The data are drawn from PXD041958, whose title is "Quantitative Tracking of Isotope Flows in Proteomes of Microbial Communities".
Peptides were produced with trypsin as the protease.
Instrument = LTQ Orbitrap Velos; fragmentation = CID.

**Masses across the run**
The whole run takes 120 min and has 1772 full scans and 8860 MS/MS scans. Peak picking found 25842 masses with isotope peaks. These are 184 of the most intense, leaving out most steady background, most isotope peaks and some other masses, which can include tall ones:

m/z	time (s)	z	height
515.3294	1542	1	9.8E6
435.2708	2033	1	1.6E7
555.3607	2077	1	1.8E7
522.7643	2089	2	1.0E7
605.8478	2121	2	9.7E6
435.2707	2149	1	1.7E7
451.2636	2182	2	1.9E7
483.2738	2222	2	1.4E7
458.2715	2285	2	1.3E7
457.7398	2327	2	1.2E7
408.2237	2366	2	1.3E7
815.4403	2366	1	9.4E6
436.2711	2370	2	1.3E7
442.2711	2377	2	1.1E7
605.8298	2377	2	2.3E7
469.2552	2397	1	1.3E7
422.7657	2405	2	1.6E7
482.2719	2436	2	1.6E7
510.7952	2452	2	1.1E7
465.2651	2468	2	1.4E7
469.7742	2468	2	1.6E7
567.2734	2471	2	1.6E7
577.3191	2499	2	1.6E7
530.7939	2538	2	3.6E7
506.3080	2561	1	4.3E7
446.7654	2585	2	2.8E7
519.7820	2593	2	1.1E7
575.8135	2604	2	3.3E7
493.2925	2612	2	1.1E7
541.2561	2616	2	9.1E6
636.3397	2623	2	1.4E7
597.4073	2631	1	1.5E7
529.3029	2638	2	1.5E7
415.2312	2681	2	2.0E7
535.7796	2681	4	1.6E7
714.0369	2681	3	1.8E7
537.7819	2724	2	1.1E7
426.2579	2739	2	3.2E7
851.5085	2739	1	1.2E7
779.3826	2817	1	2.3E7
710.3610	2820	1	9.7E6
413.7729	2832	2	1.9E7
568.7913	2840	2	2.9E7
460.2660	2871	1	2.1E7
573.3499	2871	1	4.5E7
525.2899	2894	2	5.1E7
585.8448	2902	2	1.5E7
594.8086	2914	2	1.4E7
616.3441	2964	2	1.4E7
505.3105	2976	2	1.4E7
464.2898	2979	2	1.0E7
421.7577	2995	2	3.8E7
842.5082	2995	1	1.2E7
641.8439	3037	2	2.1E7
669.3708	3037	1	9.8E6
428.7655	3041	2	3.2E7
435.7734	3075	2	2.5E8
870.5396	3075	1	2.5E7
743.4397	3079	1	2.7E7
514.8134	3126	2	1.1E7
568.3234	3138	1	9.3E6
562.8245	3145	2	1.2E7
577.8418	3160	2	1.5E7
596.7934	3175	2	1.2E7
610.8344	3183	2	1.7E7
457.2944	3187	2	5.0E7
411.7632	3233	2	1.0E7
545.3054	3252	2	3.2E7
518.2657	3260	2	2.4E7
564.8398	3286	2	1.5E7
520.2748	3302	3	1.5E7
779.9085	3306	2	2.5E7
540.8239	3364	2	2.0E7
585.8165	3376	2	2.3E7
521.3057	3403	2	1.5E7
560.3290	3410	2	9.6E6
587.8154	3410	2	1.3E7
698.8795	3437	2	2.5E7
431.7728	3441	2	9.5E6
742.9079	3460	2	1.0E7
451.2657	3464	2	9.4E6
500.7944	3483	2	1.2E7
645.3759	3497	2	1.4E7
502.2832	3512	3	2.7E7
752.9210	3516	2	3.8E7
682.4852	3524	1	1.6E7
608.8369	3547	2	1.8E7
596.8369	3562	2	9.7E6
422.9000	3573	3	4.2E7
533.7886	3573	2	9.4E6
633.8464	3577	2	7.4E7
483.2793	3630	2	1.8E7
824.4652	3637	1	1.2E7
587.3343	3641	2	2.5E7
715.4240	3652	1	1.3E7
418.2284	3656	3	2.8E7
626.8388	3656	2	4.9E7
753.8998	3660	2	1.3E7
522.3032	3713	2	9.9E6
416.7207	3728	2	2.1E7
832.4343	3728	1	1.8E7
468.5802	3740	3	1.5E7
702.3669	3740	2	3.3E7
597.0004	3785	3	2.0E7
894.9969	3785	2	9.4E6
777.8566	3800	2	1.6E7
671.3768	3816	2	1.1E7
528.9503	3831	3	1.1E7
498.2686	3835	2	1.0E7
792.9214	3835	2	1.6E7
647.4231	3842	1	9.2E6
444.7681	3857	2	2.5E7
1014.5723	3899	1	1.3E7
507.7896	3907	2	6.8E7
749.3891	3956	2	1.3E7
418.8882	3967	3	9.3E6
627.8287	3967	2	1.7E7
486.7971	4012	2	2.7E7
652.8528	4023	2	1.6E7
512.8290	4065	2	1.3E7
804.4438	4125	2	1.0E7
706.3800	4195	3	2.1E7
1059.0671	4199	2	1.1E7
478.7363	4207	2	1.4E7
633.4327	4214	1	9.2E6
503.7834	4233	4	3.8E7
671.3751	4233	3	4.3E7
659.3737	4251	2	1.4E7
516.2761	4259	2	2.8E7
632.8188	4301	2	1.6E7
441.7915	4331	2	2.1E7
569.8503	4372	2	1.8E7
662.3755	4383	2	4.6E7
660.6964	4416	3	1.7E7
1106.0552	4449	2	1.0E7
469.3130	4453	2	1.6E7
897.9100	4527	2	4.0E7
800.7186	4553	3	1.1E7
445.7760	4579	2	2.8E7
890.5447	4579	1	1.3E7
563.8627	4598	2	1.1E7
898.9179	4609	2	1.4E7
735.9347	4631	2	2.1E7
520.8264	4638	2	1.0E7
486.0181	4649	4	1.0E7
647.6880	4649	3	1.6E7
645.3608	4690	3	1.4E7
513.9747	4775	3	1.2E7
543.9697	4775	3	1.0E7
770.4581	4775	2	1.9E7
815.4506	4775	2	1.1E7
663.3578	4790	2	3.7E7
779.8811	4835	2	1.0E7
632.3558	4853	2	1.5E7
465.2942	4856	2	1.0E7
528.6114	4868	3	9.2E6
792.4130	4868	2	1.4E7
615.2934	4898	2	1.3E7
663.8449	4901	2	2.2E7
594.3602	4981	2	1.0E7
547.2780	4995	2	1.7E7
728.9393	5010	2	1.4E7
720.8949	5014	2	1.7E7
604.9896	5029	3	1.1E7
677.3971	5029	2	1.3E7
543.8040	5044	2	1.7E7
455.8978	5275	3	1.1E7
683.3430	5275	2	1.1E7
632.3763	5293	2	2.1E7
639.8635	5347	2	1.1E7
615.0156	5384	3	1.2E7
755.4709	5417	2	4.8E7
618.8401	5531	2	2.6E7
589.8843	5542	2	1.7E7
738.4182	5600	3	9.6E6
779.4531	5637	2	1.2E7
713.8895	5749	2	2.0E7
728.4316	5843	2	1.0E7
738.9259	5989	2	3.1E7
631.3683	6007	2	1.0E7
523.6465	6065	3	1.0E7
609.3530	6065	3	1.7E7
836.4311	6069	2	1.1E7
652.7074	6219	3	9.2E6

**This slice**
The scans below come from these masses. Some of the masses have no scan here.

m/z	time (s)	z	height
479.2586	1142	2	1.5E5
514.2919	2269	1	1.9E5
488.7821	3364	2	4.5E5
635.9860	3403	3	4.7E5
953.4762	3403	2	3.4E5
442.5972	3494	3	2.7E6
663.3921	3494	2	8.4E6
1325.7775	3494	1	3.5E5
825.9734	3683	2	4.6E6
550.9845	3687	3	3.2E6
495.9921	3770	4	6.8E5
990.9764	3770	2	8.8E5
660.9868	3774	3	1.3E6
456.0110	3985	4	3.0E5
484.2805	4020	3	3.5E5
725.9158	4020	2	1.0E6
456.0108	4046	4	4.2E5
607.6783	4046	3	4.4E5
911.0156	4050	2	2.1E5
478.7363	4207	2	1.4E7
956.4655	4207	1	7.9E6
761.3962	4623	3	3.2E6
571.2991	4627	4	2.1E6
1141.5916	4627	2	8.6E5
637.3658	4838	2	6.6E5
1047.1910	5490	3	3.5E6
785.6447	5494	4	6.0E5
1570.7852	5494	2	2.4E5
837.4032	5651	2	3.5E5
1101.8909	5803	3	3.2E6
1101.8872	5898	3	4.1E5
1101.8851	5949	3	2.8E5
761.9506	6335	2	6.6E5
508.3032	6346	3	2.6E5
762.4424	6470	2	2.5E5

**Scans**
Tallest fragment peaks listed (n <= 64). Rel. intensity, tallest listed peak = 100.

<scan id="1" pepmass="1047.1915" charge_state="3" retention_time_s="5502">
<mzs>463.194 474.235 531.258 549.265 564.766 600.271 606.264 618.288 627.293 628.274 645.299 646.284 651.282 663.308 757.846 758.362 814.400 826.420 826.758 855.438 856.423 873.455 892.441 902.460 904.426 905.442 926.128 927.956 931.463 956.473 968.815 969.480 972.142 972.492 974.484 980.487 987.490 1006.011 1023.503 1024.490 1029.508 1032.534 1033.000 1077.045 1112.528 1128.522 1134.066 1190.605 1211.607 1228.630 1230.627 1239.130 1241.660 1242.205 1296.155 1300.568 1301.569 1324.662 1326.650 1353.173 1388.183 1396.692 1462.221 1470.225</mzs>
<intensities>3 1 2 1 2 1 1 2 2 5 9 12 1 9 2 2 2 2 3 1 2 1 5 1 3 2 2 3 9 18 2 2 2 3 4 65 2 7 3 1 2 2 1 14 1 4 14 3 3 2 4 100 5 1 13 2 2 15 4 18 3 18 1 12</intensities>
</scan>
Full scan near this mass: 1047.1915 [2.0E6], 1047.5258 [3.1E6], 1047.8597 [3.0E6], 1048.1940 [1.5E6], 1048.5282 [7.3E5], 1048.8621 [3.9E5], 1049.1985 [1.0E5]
Ranked matches:
#1 TVFSGGNPLNAAVGAGVLTLGDSHGGAIEQCAR | 99%
Fragment assignments: 474.24: b5-H2O | 531.26: b6-H2O | 549.27: b6 | 564.77: y11++ | 606.26: y5 | 645.30: b7-H2O | 646.28: b7-NH3 | 663.31: b7 | 757.85: y15++ | 814.40: y16++ | 855.44: b9-H2O | 856.42: b9-NH3 | 873.46: b9 | 892.44: y18++ | 904.43: y9 | 927.96: y19++ | 931.46: y30+++ | 956.47: y20++ | 969.48: b10-H2O | 980.49: y31+++ | 987.49: b10 | 1006.01: y21++ | 1033.00: y22-NH3++ | 1077.05: y23++ | 1112.53: b12-NH3 | 1128.52: y11 | 1134.07: y24++ | 1190.61: y25++ | 1211.61: b13-NH3 | 1228.63: b13 | 1230.63: y26-NH3++ | 1239.13: y26++ | 1296.16: y27++ | 1300.57: y13 | 1301.57: y13 M+1 | 1324.66: y28++ | 1353.17: y29++ | 1388.18: y30-NH3++ | 1396.69: y30++ | 1470.23: y31++

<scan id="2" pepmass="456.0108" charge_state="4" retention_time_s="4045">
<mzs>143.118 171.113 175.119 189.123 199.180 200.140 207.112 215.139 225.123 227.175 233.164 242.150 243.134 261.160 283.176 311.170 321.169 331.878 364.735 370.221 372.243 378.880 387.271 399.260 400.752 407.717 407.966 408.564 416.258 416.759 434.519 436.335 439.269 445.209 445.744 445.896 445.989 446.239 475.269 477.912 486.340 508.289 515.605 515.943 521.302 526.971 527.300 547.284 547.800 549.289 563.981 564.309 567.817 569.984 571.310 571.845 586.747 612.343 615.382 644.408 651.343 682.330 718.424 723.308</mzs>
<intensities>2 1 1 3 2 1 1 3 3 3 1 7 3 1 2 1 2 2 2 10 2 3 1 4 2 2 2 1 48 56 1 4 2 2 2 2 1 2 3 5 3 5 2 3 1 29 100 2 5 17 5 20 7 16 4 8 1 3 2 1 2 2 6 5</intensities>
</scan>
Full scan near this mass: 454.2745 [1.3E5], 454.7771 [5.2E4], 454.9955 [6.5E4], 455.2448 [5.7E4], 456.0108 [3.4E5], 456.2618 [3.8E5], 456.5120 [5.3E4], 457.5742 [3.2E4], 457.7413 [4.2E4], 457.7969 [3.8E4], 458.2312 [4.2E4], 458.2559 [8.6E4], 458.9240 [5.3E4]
Ranked matches:
#1 LQGVSIN(deam)DKHIEVIVR | 90%
Fragment assignments: 175.12: y1 | 225.12: b2-NH3 | 242.15: b2 | 331.88: y8+++ | 364.74: y6++ | 370.22: y9+++ | 387.27: y3 | 408.56: y10+++ | 445.90: b12+++ | 475.27: y12+++ | 486.34: y4 | 508.29: y13+++ | 527.30: y14+++ | 547.28: b10++ | 569.98: y15+++ | 612.34: y10++ | 615.38: y5

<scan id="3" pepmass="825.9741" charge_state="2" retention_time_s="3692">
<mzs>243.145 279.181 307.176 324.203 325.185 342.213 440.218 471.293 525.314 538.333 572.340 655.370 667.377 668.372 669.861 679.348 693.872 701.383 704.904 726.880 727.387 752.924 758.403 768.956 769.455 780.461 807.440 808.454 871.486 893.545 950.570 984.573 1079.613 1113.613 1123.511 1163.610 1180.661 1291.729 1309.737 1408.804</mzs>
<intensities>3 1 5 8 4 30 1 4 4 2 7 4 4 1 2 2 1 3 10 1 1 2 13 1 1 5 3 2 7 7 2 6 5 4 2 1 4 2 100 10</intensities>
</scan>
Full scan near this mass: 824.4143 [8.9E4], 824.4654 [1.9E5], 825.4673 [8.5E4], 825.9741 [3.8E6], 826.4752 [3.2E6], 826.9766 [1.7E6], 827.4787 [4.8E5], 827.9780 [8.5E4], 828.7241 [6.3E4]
Ranked matches:
#1 NKVPVEIIGETPAGVK | 99%
Fragment assignments: 243.15: b2 | 324.20: b3-H2O | 325.19: b3-NH3 | 342.21: b3 | 471.29: y5 | 538.33: b5 | 572.34: y6 | 655.37: y13++ | 667.38: b6 | 701.38: y7 | 704.90: y14++ | 752.92: b15++ | 758.40: y8 | 768.96: y15++ | 769.46: y15++ M+1 | 780.46: b7 | 871.49: y9 | 893.55: b8 | 950.57: b9 | 984.57: y10 | 1079.61: b10 | 1113.61: y11 | 1180.66: b11 | 1291.73: y13-H2O | 1309.74: y13 | 1408.80: y14

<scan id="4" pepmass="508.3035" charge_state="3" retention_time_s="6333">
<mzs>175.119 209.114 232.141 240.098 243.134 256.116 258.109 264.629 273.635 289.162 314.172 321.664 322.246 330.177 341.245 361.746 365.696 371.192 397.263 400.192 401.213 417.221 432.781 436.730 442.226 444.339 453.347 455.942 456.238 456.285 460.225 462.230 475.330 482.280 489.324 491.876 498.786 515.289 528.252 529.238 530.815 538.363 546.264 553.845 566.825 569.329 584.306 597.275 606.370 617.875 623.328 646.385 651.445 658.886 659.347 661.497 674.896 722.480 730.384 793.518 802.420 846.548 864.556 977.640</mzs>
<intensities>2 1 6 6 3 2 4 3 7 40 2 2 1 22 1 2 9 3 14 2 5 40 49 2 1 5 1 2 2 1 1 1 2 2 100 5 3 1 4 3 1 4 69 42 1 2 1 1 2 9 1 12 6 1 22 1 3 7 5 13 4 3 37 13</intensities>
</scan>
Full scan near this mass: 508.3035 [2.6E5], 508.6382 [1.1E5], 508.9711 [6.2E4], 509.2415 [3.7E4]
Ranked matches:
#1 TPLLLIAAAIEQGGR | 98%
Fragment assignments: 175.12: y1 | 209.11: y4++ | 232.14: y2 | 240.10: int EQ-H2O | 243.13: int IE | 258.11: int EQ | 264.63: y5-H2O++ | 273.64: y5++ | 289.16: y3 | 314.17: int AIE | 321.66: y6-NH3++ | 330.18: y6++ | 365.70: y7++ | 371.19: int IEQ | 400.19: y4-NH3 | 401.21: y8++ | 417.22: y4 | 436.73: y9++ | 442.23: int AIEQ | 453.35: int LLLI | 528.25: y5-H2O | 529.24: y5-NH3 | 538.36: b5 | 546.26: y5 | 651.45: b6 | 659.35: y6 | 722.48: b7 | 730.38: y7 | 793.52: b8 | 846.55: b9-H2O | 864.56: b9 | 977.64: b10

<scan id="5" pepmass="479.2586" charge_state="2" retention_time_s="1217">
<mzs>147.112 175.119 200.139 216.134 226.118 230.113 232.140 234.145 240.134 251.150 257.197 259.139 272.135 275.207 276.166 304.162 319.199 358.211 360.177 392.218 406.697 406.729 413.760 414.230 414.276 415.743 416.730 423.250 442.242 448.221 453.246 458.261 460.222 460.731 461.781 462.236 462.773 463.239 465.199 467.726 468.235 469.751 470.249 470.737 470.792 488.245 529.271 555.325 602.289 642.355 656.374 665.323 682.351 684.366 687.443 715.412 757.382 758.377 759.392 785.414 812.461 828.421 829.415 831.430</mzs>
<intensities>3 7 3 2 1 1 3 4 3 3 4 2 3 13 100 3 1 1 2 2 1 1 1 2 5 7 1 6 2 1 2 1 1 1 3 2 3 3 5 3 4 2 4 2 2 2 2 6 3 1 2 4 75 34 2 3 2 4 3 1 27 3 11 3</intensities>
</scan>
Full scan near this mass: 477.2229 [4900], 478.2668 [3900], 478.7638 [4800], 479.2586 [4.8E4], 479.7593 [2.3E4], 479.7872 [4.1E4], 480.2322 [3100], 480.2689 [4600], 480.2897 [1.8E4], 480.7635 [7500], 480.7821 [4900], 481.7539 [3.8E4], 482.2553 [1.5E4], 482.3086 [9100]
Ranked matches:
#1 KAGVNPDTR | 99%
Fragment assignments: 175.12: y1 | 200.14: b2 | 240.13: b3-NH3 | 259.14: y2-NH3 | 276.17: y2 | 406.70: y8-NH3++ | 453.25: b5-NH3 | 470.25: p-H2O++ | 488.25: y4 | 602.29: y5 | 665.32: b7-NH3 | 682.35: b7 | 758.38: y7 | 829.42: y8

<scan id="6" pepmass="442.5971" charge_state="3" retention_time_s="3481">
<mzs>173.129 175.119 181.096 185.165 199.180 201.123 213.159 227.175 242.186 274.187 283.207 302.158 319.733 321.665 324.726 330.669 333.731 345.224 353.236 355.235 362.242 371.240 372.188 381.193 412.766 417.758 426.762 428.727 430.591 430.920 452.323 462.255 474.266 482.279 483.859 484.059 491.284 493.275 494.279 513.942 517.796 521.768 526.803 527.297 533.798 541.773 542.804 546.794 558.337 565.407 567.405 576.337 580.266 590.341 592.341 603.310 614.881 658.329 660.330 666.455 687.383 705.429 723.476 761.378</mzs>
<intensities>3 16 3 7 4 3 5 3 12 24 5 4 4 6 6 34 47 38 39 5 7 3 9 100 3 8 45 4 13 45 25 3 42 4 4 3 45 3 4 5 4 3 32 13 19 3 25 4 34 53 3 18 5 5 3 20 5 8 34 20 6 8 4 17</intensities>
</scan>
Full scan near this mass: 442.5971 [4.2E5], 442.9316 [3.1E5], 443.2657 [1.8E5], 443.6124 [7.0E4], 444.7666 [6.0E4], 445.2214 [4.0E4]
Ranked matches:
#1 KIPIITGEEAVR | 99%
Fragment assignments: 175.12: y1 | 199.18: int II-CO | 227.18: int II | 242.19: b2 | 274.19: y2 | 283.21: b5++ | 302.16: y5++ | 321.67: y6-H2O++ | 324.73: b6-H2O++ | 330.67: y6++ | 333.73: b6++ | 345.22: y3 | 353.24: b7-H2O++ | 362.24: b7++ | 372.19: y7-H2O++ | 381.19: y7++ | 417.76: b8-H2O++ | 426.76: b8++ | 428.73: y8-H2O++ | 452.32: b4 | 474.27: y4 | 482.28: b9-H2O++ | 491.28: b9++ | 494.28: y9++ | 517.80: b10-H2O++ | 526.80: b10++ | 533.80: y10-H2O++ | 542.80: y10++ | 565.41: b5 | 576.34: b11++ | 590.34: y11-H2O++ | 603.31: y5 | 660.33: y6 | 666.46: b6 | 723.48: b7 | 761.38: y7

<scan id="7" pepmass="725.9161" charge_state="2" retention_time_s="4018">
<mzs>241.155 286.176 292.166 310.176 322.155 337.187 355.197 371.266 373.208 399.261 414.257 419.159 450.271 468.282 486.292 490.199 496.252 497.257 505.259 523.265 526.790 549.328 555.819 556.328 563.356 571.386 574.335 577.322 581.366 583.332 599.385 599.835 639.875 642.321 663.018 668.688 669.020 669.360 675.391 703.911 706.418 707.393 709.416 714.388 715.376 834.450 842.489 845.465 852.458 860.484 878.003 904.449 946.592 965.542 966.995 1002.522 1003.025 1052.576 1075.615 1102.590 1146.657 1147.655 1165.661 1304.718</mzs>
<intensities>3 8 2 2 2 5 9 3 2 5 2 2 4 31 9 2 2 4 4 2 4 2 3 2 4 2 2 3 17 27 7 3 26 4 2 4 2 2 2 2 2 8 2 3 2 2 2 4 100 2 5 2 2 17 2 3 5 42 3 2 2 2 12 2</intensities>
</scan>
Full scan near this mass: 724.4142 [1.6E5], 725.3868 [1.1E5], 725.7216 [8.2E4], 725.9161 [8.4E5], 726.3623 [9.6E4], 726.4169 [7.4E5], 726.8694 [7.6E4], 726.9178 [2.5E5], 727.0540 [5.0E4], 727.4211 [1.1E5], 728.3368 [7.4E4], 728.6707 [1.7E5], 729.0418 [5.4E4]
Ranked matches:
#1 TAIISLPIHEASAK | 99%
Fragment assignments: 286.18: b3 | 371.27: a4 | 399.26: b4 | 468.28: b5-H2O | 486.29: b5 | 505.26: y5 | 526.79: y10++ | 581.37: b6-H2O | 583.33: y11++ | 639.88: y12++ | 642.32: y6 | 675.39: y13++ | 834.45: y8-H2O | 852.46: y8 | 965.54: y9 | 1052.58: y10 | 1075.62: b10 | 1146.66: b11 | 1147.66: y11-H2O | 1165.66: y11 | 1304.72: b13

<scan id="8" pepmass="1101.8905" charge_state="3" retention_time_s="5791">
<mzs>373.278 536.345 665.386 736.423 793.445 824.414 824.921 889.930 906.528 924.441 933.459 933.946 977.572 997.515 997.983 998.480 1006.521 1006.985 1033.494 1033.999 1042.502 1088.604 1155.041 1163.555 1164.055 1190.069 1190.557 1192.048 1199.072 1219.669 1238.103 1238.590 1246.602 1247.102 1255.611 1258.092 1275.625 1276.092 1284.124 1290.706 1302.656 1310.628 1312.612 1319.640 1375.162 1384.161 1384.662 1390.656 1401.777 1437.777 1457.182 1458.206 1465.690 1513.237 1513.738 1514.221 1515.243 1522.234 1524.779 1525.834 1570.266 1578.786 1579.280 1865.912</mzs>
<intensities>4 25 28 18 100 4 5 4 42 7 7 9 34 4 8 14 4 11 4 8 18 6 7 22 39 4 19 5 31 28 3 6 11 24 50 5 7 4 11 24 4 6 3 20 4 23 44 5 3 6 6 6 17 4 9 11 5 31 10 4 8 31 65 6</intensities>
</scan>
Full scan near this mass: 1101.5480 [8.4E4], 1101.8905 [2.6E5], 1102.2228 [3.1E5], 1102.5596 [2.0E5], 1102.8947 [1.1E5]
Ranked matches:
#1 LINLASAEGHPAQVMDMSFANQALGAEYIIK isolated at M+1 | 99%
Fragment assignments: 373.28: y3 | 536.35: y4 | 665.39: y5 | 736.42: y6 | 793.45: y7 | 824.41: b16++ | 824.92: b16++ M+1 | 889.93: b17++ | 906.53: y8 | 924.44: b18-H2O++ | 933.46: b18++ | 977.57: y9 | 997.98: b19-H2O++ | 998.48: b19-NH3++ | 1006.52: b10 | 1006.99: b19++ | 1033.49: b20-H2O++ | 1034.00: b20-NH3++ | 1042.50: b20++ | 1088.60: y10-NH3 | 1155.04: b22-NH3++ | 1163.56: b22++ | 1164.06: b22++ M+1 | 1190.07: b23-H2O++ | 1190.56: b23-NH3++ | 1199.07: b23++ | 1219.67: y11 | 1246.60: b24-H2O++ | 1247.10: b24-NH3++ | 1255.61: b24++ | 1275.63: b25-NH3++ | 1284.12: b25++ | 1290.71: y12 | 1310.63: y24++ | 1319.64: b26++ | 1375.16: b27-H2O++ | 1384.16: b27++ | 1384.66: b27++ M+1 | 1437.78: y13 | 1457.18: b28-NH3++ | 1465.69: b28++ | 1513.24: b29-H2O++ | 1513.74: b29-NH3++ | 1522.23: b29++ | 1570.27: b30-NH3++ | 1578.79: b30++ | 1579.28: b30++ M+1

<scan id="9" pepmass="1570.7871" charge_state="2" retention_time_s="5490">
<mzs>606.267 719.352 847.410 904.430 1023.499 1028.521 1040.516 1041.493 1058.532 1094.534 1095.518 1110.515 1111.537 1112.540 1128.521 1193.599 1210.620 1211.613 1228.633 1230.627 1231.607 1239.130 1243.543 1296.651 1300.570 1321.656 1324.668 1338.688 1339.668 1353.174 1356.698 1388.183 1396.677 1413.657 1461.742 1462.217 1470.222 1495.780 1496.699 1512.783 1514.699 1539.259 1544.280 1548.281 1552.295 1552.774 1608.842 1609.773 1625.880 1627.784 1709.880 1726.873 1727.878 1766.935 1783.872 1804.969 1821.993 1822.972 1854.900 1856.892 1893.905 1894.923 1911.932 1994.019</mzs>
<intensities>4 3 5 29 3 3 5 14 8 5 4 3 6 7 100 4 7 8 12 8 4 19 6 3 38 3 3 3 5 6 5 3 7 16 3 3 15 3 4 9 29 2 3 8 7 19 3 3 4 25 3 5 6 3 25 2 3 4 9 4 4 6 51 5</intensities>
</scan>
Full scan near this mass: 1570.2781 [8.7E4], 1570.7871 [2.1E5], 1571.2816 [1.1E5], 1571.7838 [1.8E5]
Ranked matches:
#1 TVFSGGNPLNAAVGAGVLTLGDSHGGAIEQCAR isolated at M+1 | 99%
Fragment assignments: 606.27: y5 | 719.35: y6 | 847.41: y8 | 904.43: y9 | 1040.52: b11-H2O | 1041.49: y10 | 1058.53: b11 | 1110.52: y11-H2O | 1112.54: b12-NH3 | 1128.52: y11 | 1210.62: b13-H2O | 1211.61: b13-NH3 | 1228.63: b13 | 1230.63: y26-NH3++ | 1239.13: y26++ | 1243.54: y12 | 1300.57: y13 | 1324.67: y28++ | 1338.69: b15-H2O | 1339.67: b15-NH3 | 1353.17: y29++ | 1356.70: b15 | 1388.18: y30-NH3++ | 1396.68: y30++ | 1413.66: y14 | 1470.22: y31++ | 1496.70: y15-H2O | 1512.78: b17 | 1514.70: y15 | 1608.84: b18-NH3 | 1609.77: y16-H2O | 1625.88: b18 | 1627.78: y16 | 1709.88: b19-NH3 | 1726.87: y17 | 1727.88: y17 M+1 | 1783.87: y18 | 1821.99: b20-H2O | 1822.97: b20-NH3 | 1854.90: y19 | 1893.91: y20-H2O | 1894.92: y20-NH3 | 1911.93: y20 | 1994.02: b22-H2O

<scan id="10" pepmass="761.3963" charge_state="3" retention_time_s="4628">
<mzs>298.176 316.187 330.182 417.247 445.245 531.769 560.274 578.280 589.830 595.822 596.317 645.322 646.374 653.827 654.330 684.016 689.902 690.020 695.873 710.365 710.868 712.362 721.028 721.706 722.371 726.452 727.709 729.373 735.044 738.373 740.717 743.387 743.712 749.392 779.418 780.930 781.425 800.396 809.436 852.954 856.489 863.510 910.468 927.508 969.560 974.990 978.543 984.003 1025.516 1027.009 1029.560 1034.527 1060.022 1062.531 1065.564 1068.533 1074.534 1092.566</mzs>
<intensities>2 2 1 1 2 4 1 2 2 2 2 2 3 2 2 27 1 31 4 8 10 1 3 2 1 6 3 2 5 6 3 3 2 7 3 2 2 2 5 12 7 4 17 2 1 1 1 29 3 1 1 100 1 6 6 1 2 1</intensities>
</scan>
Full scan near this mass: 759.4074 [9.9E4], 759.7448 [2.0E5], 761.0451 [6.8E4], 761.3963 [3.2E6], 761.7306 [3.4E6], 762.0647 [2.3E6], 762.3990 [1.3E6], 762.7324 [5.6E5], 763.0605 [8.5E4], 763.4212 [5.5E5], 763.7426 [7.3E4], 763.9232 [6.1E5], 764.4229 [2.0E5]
Ranked matches:
#1 TLTFDSGGISLKPADKMELMK | 99%
Fragment assignments: 298.18: b3-H2O | 316.19: b3 | 445.25: b4-H2O | 531.77: y9++ | 560.27: b5-H2O | 578.28: b5 | 595.82: y10++ | 690.02: y19+++ | 695.87: y12++ | 727.71: y20+++ | 743.39: b15-H2O++ | 779.42: y6 | 780.93: y14++ | 781.43: y14++ M+1 | 809.44: y15++ | 852.95: y16++ | 910.47: y17++ | 974.99: y18-H2O++ | 984.00: y18++ | 1025.52: y19-H2O++ | 1034.53: y19++ | 1060.02: b20-NH3++ | 1062.53: y9 | 1068.53: b20++ | 1074.53: b11-H2O | 1092.57: b11

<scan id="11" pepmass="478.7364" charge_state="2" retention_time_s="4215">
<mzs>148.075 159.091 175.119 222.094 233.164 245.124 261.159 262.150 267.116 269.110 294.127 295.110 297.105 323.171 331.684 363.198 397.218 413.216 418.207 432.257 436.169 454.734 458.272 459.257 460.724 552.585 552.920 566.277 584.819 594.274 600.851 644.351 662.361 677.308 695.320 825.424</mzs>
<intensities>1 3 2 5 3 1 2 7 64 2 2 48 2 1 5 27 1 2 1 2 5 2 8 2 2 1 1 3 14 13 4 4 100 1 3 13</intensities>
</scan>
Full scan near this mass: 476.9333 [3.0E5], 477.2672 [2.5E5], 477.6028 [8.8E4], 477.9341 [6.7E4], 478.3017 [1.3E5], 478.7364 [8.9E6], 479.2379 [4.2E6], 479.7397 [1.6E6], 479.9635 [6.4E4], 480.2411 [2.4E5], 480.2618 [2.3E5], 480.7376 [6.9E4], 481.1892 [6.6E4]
Ranked matches:
#1 MYWLTSR | 99%
Fragment assignments: 159.09: immonium W | 175.12: y1 | 245.12: y2-NH3 | 262.15: y2 | 267.12: a2 | 295.11: b2 | 323.17: y5-NH3++ | 331.68: y5++ | 363.20: y3 | 413.22: y6++ | 458.27: y4-H2O | 459.26: y4-NH3 | 566.28: a4 | 594.27: b4 | 644.35: y5-H2O | 662.36: y5 | 677.31: b5-H2O | 695.32: b5 | 825.42: y6

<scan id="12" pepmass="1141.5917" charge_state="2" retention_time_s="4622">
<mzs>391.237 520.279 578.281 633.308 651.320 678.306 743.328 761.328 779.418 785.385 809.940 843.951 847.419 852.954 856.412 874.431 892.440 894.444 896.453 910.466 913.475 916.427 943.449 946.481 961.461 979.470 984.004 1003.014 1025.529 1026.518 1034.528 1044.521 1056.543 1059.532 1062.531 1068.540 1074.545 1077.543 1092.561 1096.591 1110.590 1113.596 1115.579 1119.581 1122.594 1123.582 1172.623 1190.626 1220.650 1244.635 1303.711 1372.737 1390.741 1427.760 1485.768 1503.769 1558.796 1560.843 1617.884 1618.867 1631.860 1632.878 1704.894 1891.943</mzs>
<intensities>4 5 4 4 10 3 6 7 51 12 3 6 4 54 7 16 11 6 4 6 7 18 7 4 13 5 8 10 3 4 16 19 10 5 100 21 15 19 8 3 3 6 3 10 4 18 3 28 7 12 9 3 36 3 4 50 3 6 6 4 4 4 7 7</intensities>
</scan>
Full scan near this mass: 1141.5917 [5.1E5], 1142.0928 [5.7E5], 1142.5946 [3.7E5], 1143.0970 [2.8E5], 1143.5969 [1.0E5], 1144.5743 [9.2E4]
The same neutral mass as scan 10, in a different charge state and at about the same time. The peaks in common include that scan's b11, b20++, y6, y9, y16++, y17++, y18++ and y19++.
Ranked matches:
#1 TLTFDSGGISLKPADKMELMK | 99%
Fragment assignments: 391.24: y3 | 520.28: y4 | 578.28: b5 | 633.31: y5-H2O | 651.32: y5 | 779.42: y6 | 843.95: y16-H2O++ | 852.95: y16++ | 874.43: b9-H2O | 892.44: b9 | 894.44: y7 | 910.47: y17++ | 946.48: b18++ | 961.46: b10-H2O | 979.47: b10 | 984.00: y18++ | 1003.01: b19++ | 1025.53: y19-H2O++ | 1034.53: y19++ | 1044.52: y9-H2O | 1059.53: b20-H2O++ | 1062.53: y9 | 1068.54: b20++ | 1074.55: b11-H2O | 1092.56: b11 | 1172.62: y10-H2O | 1190.63: y10 | 1220.65: b12 | 1303.71: y11 | 1372.74: y12-H2O | 1390.74: y12 | 1485.77: b15-H2O | 1503.77: b15 | 1560.84: y14 | 1631.86: b16 | 1704.89: y16 | 1891.94: b18

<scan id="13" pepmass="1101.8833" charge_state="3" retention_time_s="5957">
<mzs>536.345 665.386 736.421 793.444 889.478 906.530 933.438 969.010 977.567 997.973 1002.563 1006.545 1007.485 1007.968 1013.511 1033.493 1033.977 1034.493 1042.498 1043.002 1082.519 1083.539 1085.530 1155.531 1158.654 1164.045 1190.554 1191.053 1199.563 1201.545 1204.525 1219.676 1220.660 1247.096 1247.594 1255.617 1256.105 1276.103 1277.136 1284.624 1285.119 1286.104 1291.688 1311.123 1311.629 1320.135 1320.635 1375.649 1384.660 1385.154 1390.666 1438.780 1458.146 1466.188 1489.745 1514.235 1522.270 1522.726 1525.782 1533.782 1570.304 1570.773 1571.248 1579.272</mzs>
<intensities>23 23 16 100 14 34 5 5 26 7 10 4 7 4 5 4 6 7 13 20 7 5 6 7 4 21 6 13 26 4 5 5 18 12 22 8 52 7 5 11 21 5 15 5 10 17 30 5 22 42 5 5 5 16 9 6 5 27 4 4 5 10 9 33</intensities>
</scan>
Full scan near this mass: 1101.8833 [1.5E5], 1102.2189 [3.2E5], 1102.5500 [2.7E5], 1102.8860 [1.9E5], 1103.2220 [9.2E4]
Ranked matches:
#1 LINLASAEGHPAQVMDMSFANQ(deam)ALGAEYIIK | 60%
#2 LINLASAEGHPAQVMDMSFAN(deam)QALGAEYIIK | 35%
Fragment assignments (best match): 536.35: y4 | 665.39: y5 | 736.42: y6 | 793.44: y7 | 906.53: y8 | 933.44: b18++ | 977.57: y9 | 997.97: b19-H2O++ | 1033.49: b20-H2O++ | 1033.98: b20-NH3++ | 1042.50: b20++ | 1043.00: b20++ M+1 | 1155.53: b22-NH3++ | 1164.05: b22++ | 1190.55: b23-H2O++ | 1191.05: b23-NH3++ | 1199.56: b23++ | 1220.66: y11 | 1247.10: b24-H2O++ | 1247.59: b24-NH3++ | 1256.11: b24++ | 1276.10: b25-NH3++ | 1284.62: b25++ | 1285.12: b25++ M+1 | 1291.69: y12 | 1311.12: y24++ | 1311.63: b26-NH3++ | 1320.14: b26++ | 1320.64: b26++ M+1 | 1375.65: b27-H2O++ | 1384.66: b27++ | 1385.15: b27++ M+1 | 1466.19: b28++ | 1522.73: b29++ | 1525.78: y14 | 1570.77: b30-NH3++ | 1579.27: b30++

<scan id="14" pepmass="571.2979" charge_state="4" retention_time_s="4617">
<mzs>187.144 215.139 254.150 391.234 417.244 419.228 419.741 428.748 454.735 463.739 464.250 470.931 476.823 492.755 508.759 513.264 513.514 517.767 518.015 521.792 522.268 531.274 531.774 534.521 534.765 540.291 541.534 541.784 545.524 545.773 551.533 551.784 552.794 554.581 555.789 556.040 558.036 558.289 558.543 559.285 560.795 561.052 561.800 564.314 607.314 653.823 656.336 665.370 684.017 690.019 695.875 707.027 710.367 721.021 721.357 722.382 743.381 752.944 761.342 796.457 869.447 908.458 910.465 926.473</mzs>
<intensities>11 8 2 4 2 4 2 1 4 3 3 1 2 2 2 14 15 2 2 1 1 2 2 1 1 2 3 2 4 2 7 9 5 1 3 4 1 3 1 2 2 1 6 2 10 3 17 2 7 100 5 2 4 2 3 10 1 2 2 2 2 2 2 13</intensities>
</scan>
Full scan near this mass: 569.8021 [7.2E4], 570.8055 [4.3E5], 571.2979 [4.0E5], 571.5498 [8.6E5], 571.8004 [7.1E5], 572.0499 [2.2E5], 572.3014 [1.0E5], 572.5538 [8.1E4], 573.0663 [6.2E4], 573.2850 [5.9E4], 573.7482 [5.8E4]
Same neutral mass as scan 10, in a different charge state and at about the same time. Shared peaks include that scan's y9++, y12++, y17++ and y19+++.
Ranked matches:
#1 TLTFDSGGISLKPADKMELMK | 70%
Fragment assignments: 187.14: a2 | 215.14: b2 | 391.23: y3 | 464.25: y12+++ | 517.77: y19++++ | 518.02: y19++++ M+1 | 531.77: y9++ | 607.31: y17+++ | 656.34: y18+++ | 690.02: y19+++ | 695.88: y12++ | 743.38: b15-H2O++ | 761.34: b8-H2O | 910.47: y17++

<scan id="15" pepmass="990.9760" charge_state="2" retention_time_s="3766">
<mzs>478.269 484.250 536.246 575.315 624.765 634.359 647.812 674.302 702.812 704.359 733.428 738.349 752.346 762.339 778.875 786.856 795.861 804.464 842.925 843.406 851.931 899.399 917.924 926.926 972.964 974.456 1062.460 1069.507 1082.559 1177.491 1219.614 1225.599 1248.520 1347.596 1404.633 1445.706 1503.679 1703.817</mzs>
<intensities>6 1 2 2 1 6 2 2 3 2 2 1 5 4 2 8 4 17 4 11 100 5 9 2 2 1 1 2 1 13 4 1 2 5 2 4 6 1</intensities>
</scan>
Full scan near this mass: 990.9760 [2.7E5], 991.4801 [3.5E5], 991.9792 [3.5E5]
Ranked matches:
#1 YDTRPEHYDAVGVSLMK | 99%
Fragment assignments: 478.27: y4 | 484.25: int TRPE | 536.25: b4 | 624.77: b10++ | 634.36: y6 | 674.30: b11++ | 702.81: b12++ | 733.43: y7 | 752.35: b13++ | 762.34: b6 | 786.86: b14-H2O++ | 795.86: b14++ | 804.46: y8 | 842.93: y15-H2O++ | 843.41: b15-H2O++ | 851.93: y15++ | 899.40: b7 | 917.92: b16++ | 1062.46: b8 | 1082.56: y10 | 1177.49: b9 | 1219.61: y11 | 1248.52: b10 | 1347.60: b11 | 1445.71: y13 | 1503.68: b13

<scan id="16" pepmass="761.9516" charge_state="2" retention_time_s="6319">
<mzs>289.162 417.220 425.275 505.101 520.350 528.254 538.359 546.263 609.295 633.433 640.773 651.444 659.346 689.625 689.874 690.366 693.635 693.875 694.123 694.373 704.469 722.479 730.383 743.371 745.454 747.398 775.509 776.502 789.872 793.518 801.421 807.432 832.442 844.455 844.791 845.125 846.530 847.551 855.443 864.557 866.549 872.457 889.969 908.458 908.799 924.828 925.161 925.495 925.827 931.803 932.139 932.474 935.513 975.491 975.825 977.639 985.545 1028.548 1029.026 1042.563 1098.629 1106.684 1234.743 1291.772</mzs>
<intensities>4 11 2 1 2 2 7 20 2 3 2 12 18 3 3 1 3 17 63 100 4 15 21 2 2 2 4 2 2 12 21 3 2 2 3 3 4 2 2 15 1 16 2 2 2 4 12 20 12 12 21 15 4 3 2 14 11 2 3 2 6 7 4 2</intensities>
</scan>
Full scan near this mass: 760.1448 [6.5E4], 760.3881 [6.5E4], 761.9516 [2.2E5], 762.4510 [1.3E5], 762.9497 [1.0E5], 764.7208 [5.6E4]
The same neutral mass as scan 4, at another charge and at about the same time. Shared peaks include scan 4's b8, b9, b10, y3, y4, y5, y6 and y7.
Ranked matches:
#1 TPLLLIAAAIEQGGR | 99%
Fragment assignments: 289.16: y3 | 417.22: y4 | 425.28: b4 | 520.35: b5-H2O | 528.25: y5-H2O | 538.36: b5 | 546.26: y5 | 633.43: b6-H2O | 651.44: b6 | 659.35: y6 | 704.47: b7-H2O | 722.48: b7 | 730.38: y7 | 775.51: b8-H2O | 793.52: b8 | 801.42: y8 | 864.56: b9 | 872.46: y9 | 977.64: b10 | 985.55: y10 | 1098.63: y11 | 1106.68: b11 | 1234.74: b12 | 1291.77: b13

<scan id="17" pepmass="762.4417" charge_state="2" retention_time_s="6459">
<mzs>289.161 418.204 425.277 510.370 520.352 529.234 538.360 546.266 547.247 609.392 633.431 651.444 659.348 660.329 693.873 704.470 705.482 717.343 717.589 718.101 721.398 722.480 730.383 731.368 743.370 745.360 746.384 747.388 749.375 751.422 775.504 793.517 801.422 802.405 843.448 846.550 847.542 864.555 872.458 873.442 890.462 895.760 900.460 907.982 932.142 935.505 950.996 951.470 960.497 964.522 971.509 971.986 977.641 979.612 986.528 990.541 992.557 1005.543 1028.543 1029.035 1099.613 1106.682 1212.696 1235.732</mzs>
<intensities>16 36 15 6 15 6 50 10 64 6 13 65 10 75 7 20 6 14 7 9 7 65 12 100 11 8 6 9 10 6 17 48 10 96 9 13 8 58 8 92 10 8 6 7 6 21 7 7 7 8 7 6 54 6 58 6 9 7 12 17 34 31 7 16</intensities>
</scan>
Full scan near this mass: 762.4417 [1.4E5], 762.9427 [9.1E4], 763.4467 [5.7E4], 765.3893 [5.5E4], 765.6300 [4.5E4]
Against scan 4, this peptide measures about 0.98 Da heavier. Recurring here: scan 4's b5, b6, b7, b8, b9, b10 and y3. Shifted by that mass: that scan's y4 to 418.20, y5 to 547.25, y6 to 660.33, y7 to 731.37.
Ranked matches:
#1 TPLLLIAAAIEQ(deam)GGR | 98%
Fragment assignments: 289.16: y3 | 418.20: y4 | 425.28: b4 | 520.35: b5-H2O | 529.23: y5-H2O | 538.36: b5 | 547.25: y5 | 633.43: b6-H2O | 651.44: b6 | 660.33: y6 | 704.47: b7-H2O | 722.48: b7 | 731.37: y7 | 775.50: b8-H2O | 793.52: b8 | 802.41: y8 | 846.55: b9-H2O | 864.56: b9 | 873.44: y9 | 977.64: b10 | 986.53: y10 | 1099.61: y11 | 1106.68: b11 | 1212.70: y12 | 1235.73: b12

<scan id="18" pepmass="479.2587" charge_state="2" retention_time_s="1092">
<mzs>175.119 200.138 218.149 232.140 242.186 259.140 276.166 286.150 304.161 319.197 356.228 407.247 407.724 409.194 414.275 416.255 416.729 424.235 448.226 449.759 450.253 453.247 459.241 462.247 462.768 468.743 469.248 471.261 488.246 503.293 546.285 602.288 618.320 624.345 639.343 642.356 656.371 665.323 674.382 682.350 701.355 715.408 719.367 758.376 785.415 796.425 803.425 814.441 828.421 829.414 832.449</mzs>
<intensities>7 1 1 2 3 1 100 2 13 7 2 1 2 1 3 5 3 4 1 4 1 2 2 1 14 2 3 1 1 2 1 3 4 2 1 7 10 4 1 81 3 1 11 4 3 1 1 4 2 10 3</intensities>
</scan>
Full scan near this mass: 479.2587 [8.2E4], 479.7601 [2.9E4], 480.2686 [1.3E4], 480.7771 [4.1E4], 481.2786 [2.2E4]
The same precursor as scan 5, but 2 min earlier. Recurring here: that scan's b2, b7, y1, y2, y4, y5, y7 and y8.
Ranked matches:
#1 KAGVNPDTR | 99%
Fragment assignments: 175.12: y1 | 200.14: b2 | 259.14: y2-NH3 | 276.17: y2 | 356.23: b4 | 453.25: b5-NH3 | 488.25: y4 | 602.29: y5 | 665.32: b7-NH3 | 682.35: b7 | 701.36: y6 | 758.38: y7 | 829.41: y8

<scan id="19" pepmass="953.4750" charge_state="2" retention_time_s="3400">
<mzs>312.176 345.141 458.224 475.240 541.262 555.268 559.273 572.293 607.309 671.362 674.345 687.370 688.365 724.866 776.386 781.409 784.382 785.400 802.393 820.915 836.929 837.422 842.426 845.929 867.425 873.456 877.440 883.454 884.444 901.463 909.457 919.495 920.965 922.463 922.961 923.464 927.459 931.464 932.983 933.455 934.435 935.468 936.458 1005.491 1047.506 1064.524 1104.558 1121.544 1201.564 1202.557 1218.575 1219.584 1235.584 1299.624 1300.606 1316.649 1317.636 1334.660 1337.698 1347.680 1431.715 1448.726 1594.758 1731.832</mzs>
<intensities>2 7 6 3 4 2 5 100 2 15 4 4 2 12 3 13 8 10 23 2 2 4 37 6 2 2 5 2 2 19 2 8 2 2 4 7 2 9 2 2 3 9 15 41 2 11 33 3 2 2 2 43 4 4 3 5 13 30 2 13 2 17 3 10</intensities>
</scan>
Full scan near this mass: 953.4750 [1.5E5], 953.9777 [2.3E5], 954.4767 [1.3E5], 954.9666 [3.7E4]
Ranked matches:
#1 TNEITKDVYGNVPYHR | 99%
Fragment assignments: 312.18: y2 | 345.14: b3 | 458.22: b4 | 475.24: y3 | 541.26: b5-H2O | 555.27: y4-NH3 | 559.27: b5 | 572.29: y4 | 671.36: y5 | 674.35: y11++ | 687.37: b6 | 724.87: y12++ | 781.41: y13++ | 784.38: b7-H2O | 785.40: y6 | 802.39: b7 | 836.93: y14-H2O++ | 837.42: y14-NH3++ | 842.43: y7 | 845.93: y14++ | 883.45: b8-H2O | 901.46: b8 | 1005.49: y8 | 1047.51: b9-NH3 | 1064.52: b9 | 1104.56: y9 | 1121.54: b10 | 1201.56: y10-H2O | 1202.56: y10-NH3 | 1219.58: y10 | 1235.58: b11 | 1316.65: b12-H2O | 1317.64: b12-NH3 | 1334.66: b12 | 1347.68: y11 | 1431.72: b13 | 1448.73: y12 | 1731.83: b15

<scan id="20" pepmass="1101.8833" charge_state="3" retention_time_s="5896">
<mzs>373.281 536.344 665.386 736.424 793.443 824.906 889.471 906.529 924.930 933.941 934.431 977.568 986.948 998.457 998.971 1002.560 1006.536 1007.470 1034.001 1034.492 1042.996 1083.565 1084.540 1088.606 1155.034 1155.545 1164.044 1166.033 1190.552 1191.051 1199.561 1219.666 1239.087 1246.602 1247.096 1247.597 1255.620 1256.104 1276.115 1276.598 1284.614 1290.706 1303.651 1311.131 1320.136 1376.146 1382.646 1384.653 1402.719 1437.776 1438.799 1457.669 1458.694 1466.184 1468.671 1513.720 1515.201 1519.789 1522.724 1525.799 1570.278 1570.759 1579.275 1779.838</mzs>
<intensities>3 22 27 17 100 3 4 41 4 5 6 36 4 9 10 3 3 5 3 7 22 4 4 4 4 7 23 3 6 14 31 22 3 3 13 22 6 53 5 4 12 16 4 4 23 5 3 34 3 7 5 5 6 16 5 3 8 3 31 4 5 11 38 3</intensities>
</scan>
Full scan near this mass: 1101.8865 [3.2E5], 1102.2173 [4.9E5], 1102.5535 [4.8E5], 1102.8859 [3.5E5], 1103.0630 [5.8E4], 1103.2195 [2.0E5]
Ranked matches:
#1 LINLASAEGHPAQ(deam)VMDMSFANQALGAEYIIK | 95%
Fragment assignments: 373.28: y3 | 536.34: y4 | 665.39: y5 | 736.42: y6 | 793.44: y7 | 824.91: b16++ | 906.53: y8 | 924.93: b18-H2O++ | 933.94: b18++ | 977.57: y9 | 998.97: b19-NH3++ | 1006.54: b10 | 1007.47: b19++ | 1043.00: b20++ | 1088.61: y10-NH3 | 1155.03: b22-H2O++ | 1155.55: b22-H2O++ M+1 | 1164.04: b22++ | 1190.55: b23-H2O++ | 1191.05: b23-NH3++ | 1199.56: b23++ | 1219.67: y11 | 1246.60: y23++ | 1247.10: b24-H2O++ | 1247.60: b24-NH3++ | 1256.10: b24++ | 1284.61: b25++ | 1290.71: y12 | 1303.65: b13 | 1311.13: y24++ | 1320.14: b26++ | 1376.15: b27-NH3++ | 1384.65: b27++ | 1402.72: b14 | 1437.78: y13 | 1457.67: b28-NH3++ | 1466.18: b28++ | 1513.72: b29-H2O++ | 1522.72: b29++ | 1570.28: b30-H2O++ | 1570.76: b30-NH3++ | 1579.28: b30++ | 1779.84: b17

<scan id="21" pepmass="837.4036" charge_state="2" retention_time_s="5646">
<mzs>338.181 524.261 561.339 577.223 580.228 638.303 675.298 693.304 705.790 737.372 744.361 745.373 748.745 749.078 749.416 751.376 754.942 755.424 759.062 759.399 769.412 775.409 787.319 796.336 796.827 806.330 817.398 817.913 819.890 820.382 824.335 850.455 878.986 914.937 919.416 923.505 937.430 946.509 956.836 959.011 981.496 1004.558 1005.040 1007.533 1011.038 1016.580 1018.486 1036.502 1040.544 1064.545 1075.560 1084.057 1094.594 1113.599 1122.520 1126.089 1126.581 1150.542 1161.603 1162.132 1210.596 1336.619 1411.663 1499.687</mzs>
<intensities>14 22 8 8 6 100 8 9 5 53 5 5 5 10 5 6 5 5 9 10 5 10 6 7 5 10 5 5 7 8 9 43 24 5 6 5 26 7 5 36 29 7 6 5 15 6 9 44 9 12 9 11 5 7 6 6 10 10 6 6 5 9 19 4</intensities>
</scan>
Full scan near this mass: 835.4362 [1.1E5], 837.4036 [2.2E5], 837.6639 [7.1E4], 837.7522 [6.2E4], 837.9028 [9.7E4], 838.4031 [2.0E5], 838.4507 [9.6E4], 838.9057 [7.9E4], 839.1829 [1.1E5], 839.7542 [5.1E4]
Ranked matches:
#1 YVSDDLMLVNWYR | 99%
Fragment assignments: 338.18: y2 | 524.26: y3 | 580.23: b5 | 638.30: y4 | 675.30: b6-H2O | 693.30: b6 | 737.37: y5 | 806.33: b7-H2O | 850.46: y6 | 919.42: b8-H2O | 937.43: b8 | 981.50: y7 | 1018.49: b9-H2O | 1036.50: b9 | 1150.54: b10 | 1336.62: b11 | 1411.66: y11 | 1499.69: b12

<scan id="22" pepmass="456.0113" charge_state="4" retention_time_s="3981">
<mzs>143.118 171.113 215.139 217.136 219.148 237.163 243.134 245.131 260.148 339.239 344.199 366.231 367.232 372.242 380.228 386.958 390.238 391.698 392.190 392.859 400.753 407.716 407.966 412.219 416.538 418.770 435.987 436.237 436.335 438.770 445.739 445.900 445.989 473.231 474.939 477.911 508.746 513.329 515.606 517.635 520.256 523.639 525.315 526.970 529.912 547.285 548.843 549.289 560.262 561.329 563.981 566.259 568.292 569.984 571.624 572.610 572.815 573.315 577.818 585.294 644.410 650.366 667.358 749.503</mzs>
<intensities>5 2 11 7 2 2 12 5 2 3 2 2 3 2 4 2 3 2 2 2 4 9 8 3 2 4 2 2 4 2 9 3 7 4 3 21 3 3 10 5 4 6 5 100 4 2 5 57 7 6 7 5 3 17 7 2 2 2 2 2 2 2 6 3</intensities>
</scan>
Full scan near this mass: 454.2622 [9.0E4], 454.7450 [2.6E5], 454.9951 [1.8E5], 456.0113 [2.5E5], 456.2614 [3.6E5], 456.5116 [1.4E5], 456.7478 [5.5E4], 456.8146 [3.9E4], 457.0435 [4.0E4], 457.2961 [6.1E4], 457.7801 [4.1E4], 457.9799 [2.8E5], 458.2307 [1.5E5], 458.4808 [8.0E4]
Ranked matches: no peptide assigned

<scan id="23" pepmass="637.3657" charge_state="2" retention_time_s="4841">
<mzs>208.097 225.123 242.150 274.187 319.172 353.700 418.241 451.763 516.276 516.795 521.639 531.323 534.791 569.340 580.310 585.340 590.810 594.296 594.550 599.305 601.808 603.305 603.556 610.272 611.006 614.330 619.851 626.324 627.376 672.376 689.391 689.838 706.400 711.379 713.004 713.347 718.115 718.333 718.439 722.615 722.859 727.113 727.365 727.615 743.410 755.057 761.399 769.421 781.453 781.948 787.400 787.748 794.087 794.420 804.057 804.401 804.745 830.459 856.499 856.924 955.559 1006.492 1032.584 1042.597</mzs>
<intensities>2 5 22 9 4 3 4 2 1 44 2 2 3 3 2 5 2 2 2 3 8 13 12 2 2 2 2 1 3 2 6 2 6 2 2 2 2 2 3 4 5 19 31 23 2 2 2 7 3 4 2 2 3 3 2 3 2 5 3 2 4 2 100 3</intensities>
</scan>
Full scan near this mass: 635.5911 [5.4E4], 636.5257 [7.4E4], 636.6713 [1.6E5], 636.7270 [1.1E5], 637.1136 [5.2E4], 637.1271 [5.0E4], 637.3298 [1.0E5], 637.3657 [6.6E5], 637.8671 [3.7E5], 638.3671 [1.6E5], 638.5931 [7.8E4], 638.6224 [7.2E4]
Ranked matches:
#1 LQPFVSALVSGR | 99%
Fragment assignments: 225.12: b2-NH3 | 242.15: b2 | 319.17: y3 | 418.24: y4 | 516.80: y10++ | 531.32: y5 | 585.34: b5 | 672.38: b6 | 689.39: y7 | 743.41: b7 | 856.50: b8 | 955.56: b9 | 1032.58: y10 | 1042.60: b10

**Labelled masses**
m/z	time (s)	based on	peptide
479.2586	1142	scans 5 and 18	KAGVNPDTR
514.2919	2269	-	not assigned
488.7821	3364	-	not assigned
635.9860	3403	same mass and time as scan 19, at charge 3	TNEITKDVYGNVPYHR
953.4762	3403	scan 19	TNEITKDVYGNVPYHR
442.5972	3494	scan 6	KIPIITGEEAVR
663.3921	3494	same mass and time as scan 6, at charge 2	KIPIITGEEAVR
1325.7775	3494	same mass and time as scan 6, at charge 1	KIPIITGEEAVR
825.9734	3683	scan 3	NKVPVEIIGETPAGVK
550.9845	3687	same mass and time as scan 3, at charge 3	NKVPVEIIGETPAGVK
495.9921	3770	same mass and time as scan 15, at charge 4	YDTRPEHYDAVGVSLMK
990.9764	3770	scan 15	YDTRPEHYDAVGVSLMK
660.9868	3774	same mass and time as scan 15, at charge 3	YDTRPEHYDAVGVSLMK
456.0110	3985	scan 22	not assigned
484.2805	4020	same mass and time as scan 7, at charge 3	TAIISLPIHEASAK
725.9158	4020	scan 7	TAIISLPIHEASAK
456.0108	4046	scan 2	LQGVSIN(deam)DKHIEVIVR
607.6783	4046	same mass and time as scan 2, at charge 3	LQGVSIN(deam)DKHIEVIVR
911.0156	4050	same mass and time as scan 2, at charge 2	LQGVSIN(deam)DKHIEVIVR
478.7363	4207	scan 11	MYWLTSR
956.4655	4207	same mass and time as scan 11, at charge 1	MYWLTSR
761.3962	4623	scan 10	TLTFDSGGISLKPADKMELMK
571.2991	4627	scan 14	TLTFDSGGISLKPADKMELMK (uncertain)
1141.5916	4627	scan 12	TLTFDSGGISLKPADKMELMK
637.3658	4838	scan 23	LQPFVSALVSGR
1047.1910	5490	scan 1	TVFSGGNPLNAAVGAGVLTLGDSHGGAIEQCAR
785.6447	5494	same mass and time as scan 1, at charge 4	TVFSGGNPLNAAVGAGVLTLGDSHGGAIEQCAR
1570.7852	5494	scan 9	TVFSGGNPLNAAVGAGVLTLGDSHGGAIEQCAR isolated at M+1
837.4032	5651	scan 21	YVSDDLMLVNWYR
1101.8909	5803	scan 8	LINLASAEGHPAQVMDMSFANQALGAEYIIK isolated at M+1
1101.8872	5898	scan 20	LINLASAEGHPAQ(deam)VMDMSFANQALGAEYIIK
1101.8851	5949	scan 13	LINLASAEGHPAQVMDMSFANQ(deam)ALGAEYIIK (site uncertain)
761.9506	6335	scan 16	TPLLLIAAAIEQGGR
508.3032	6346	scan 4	TPLLLIAAAIEQGGR
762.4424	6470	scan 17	TPLLLIAAAIEQ(deam)GGR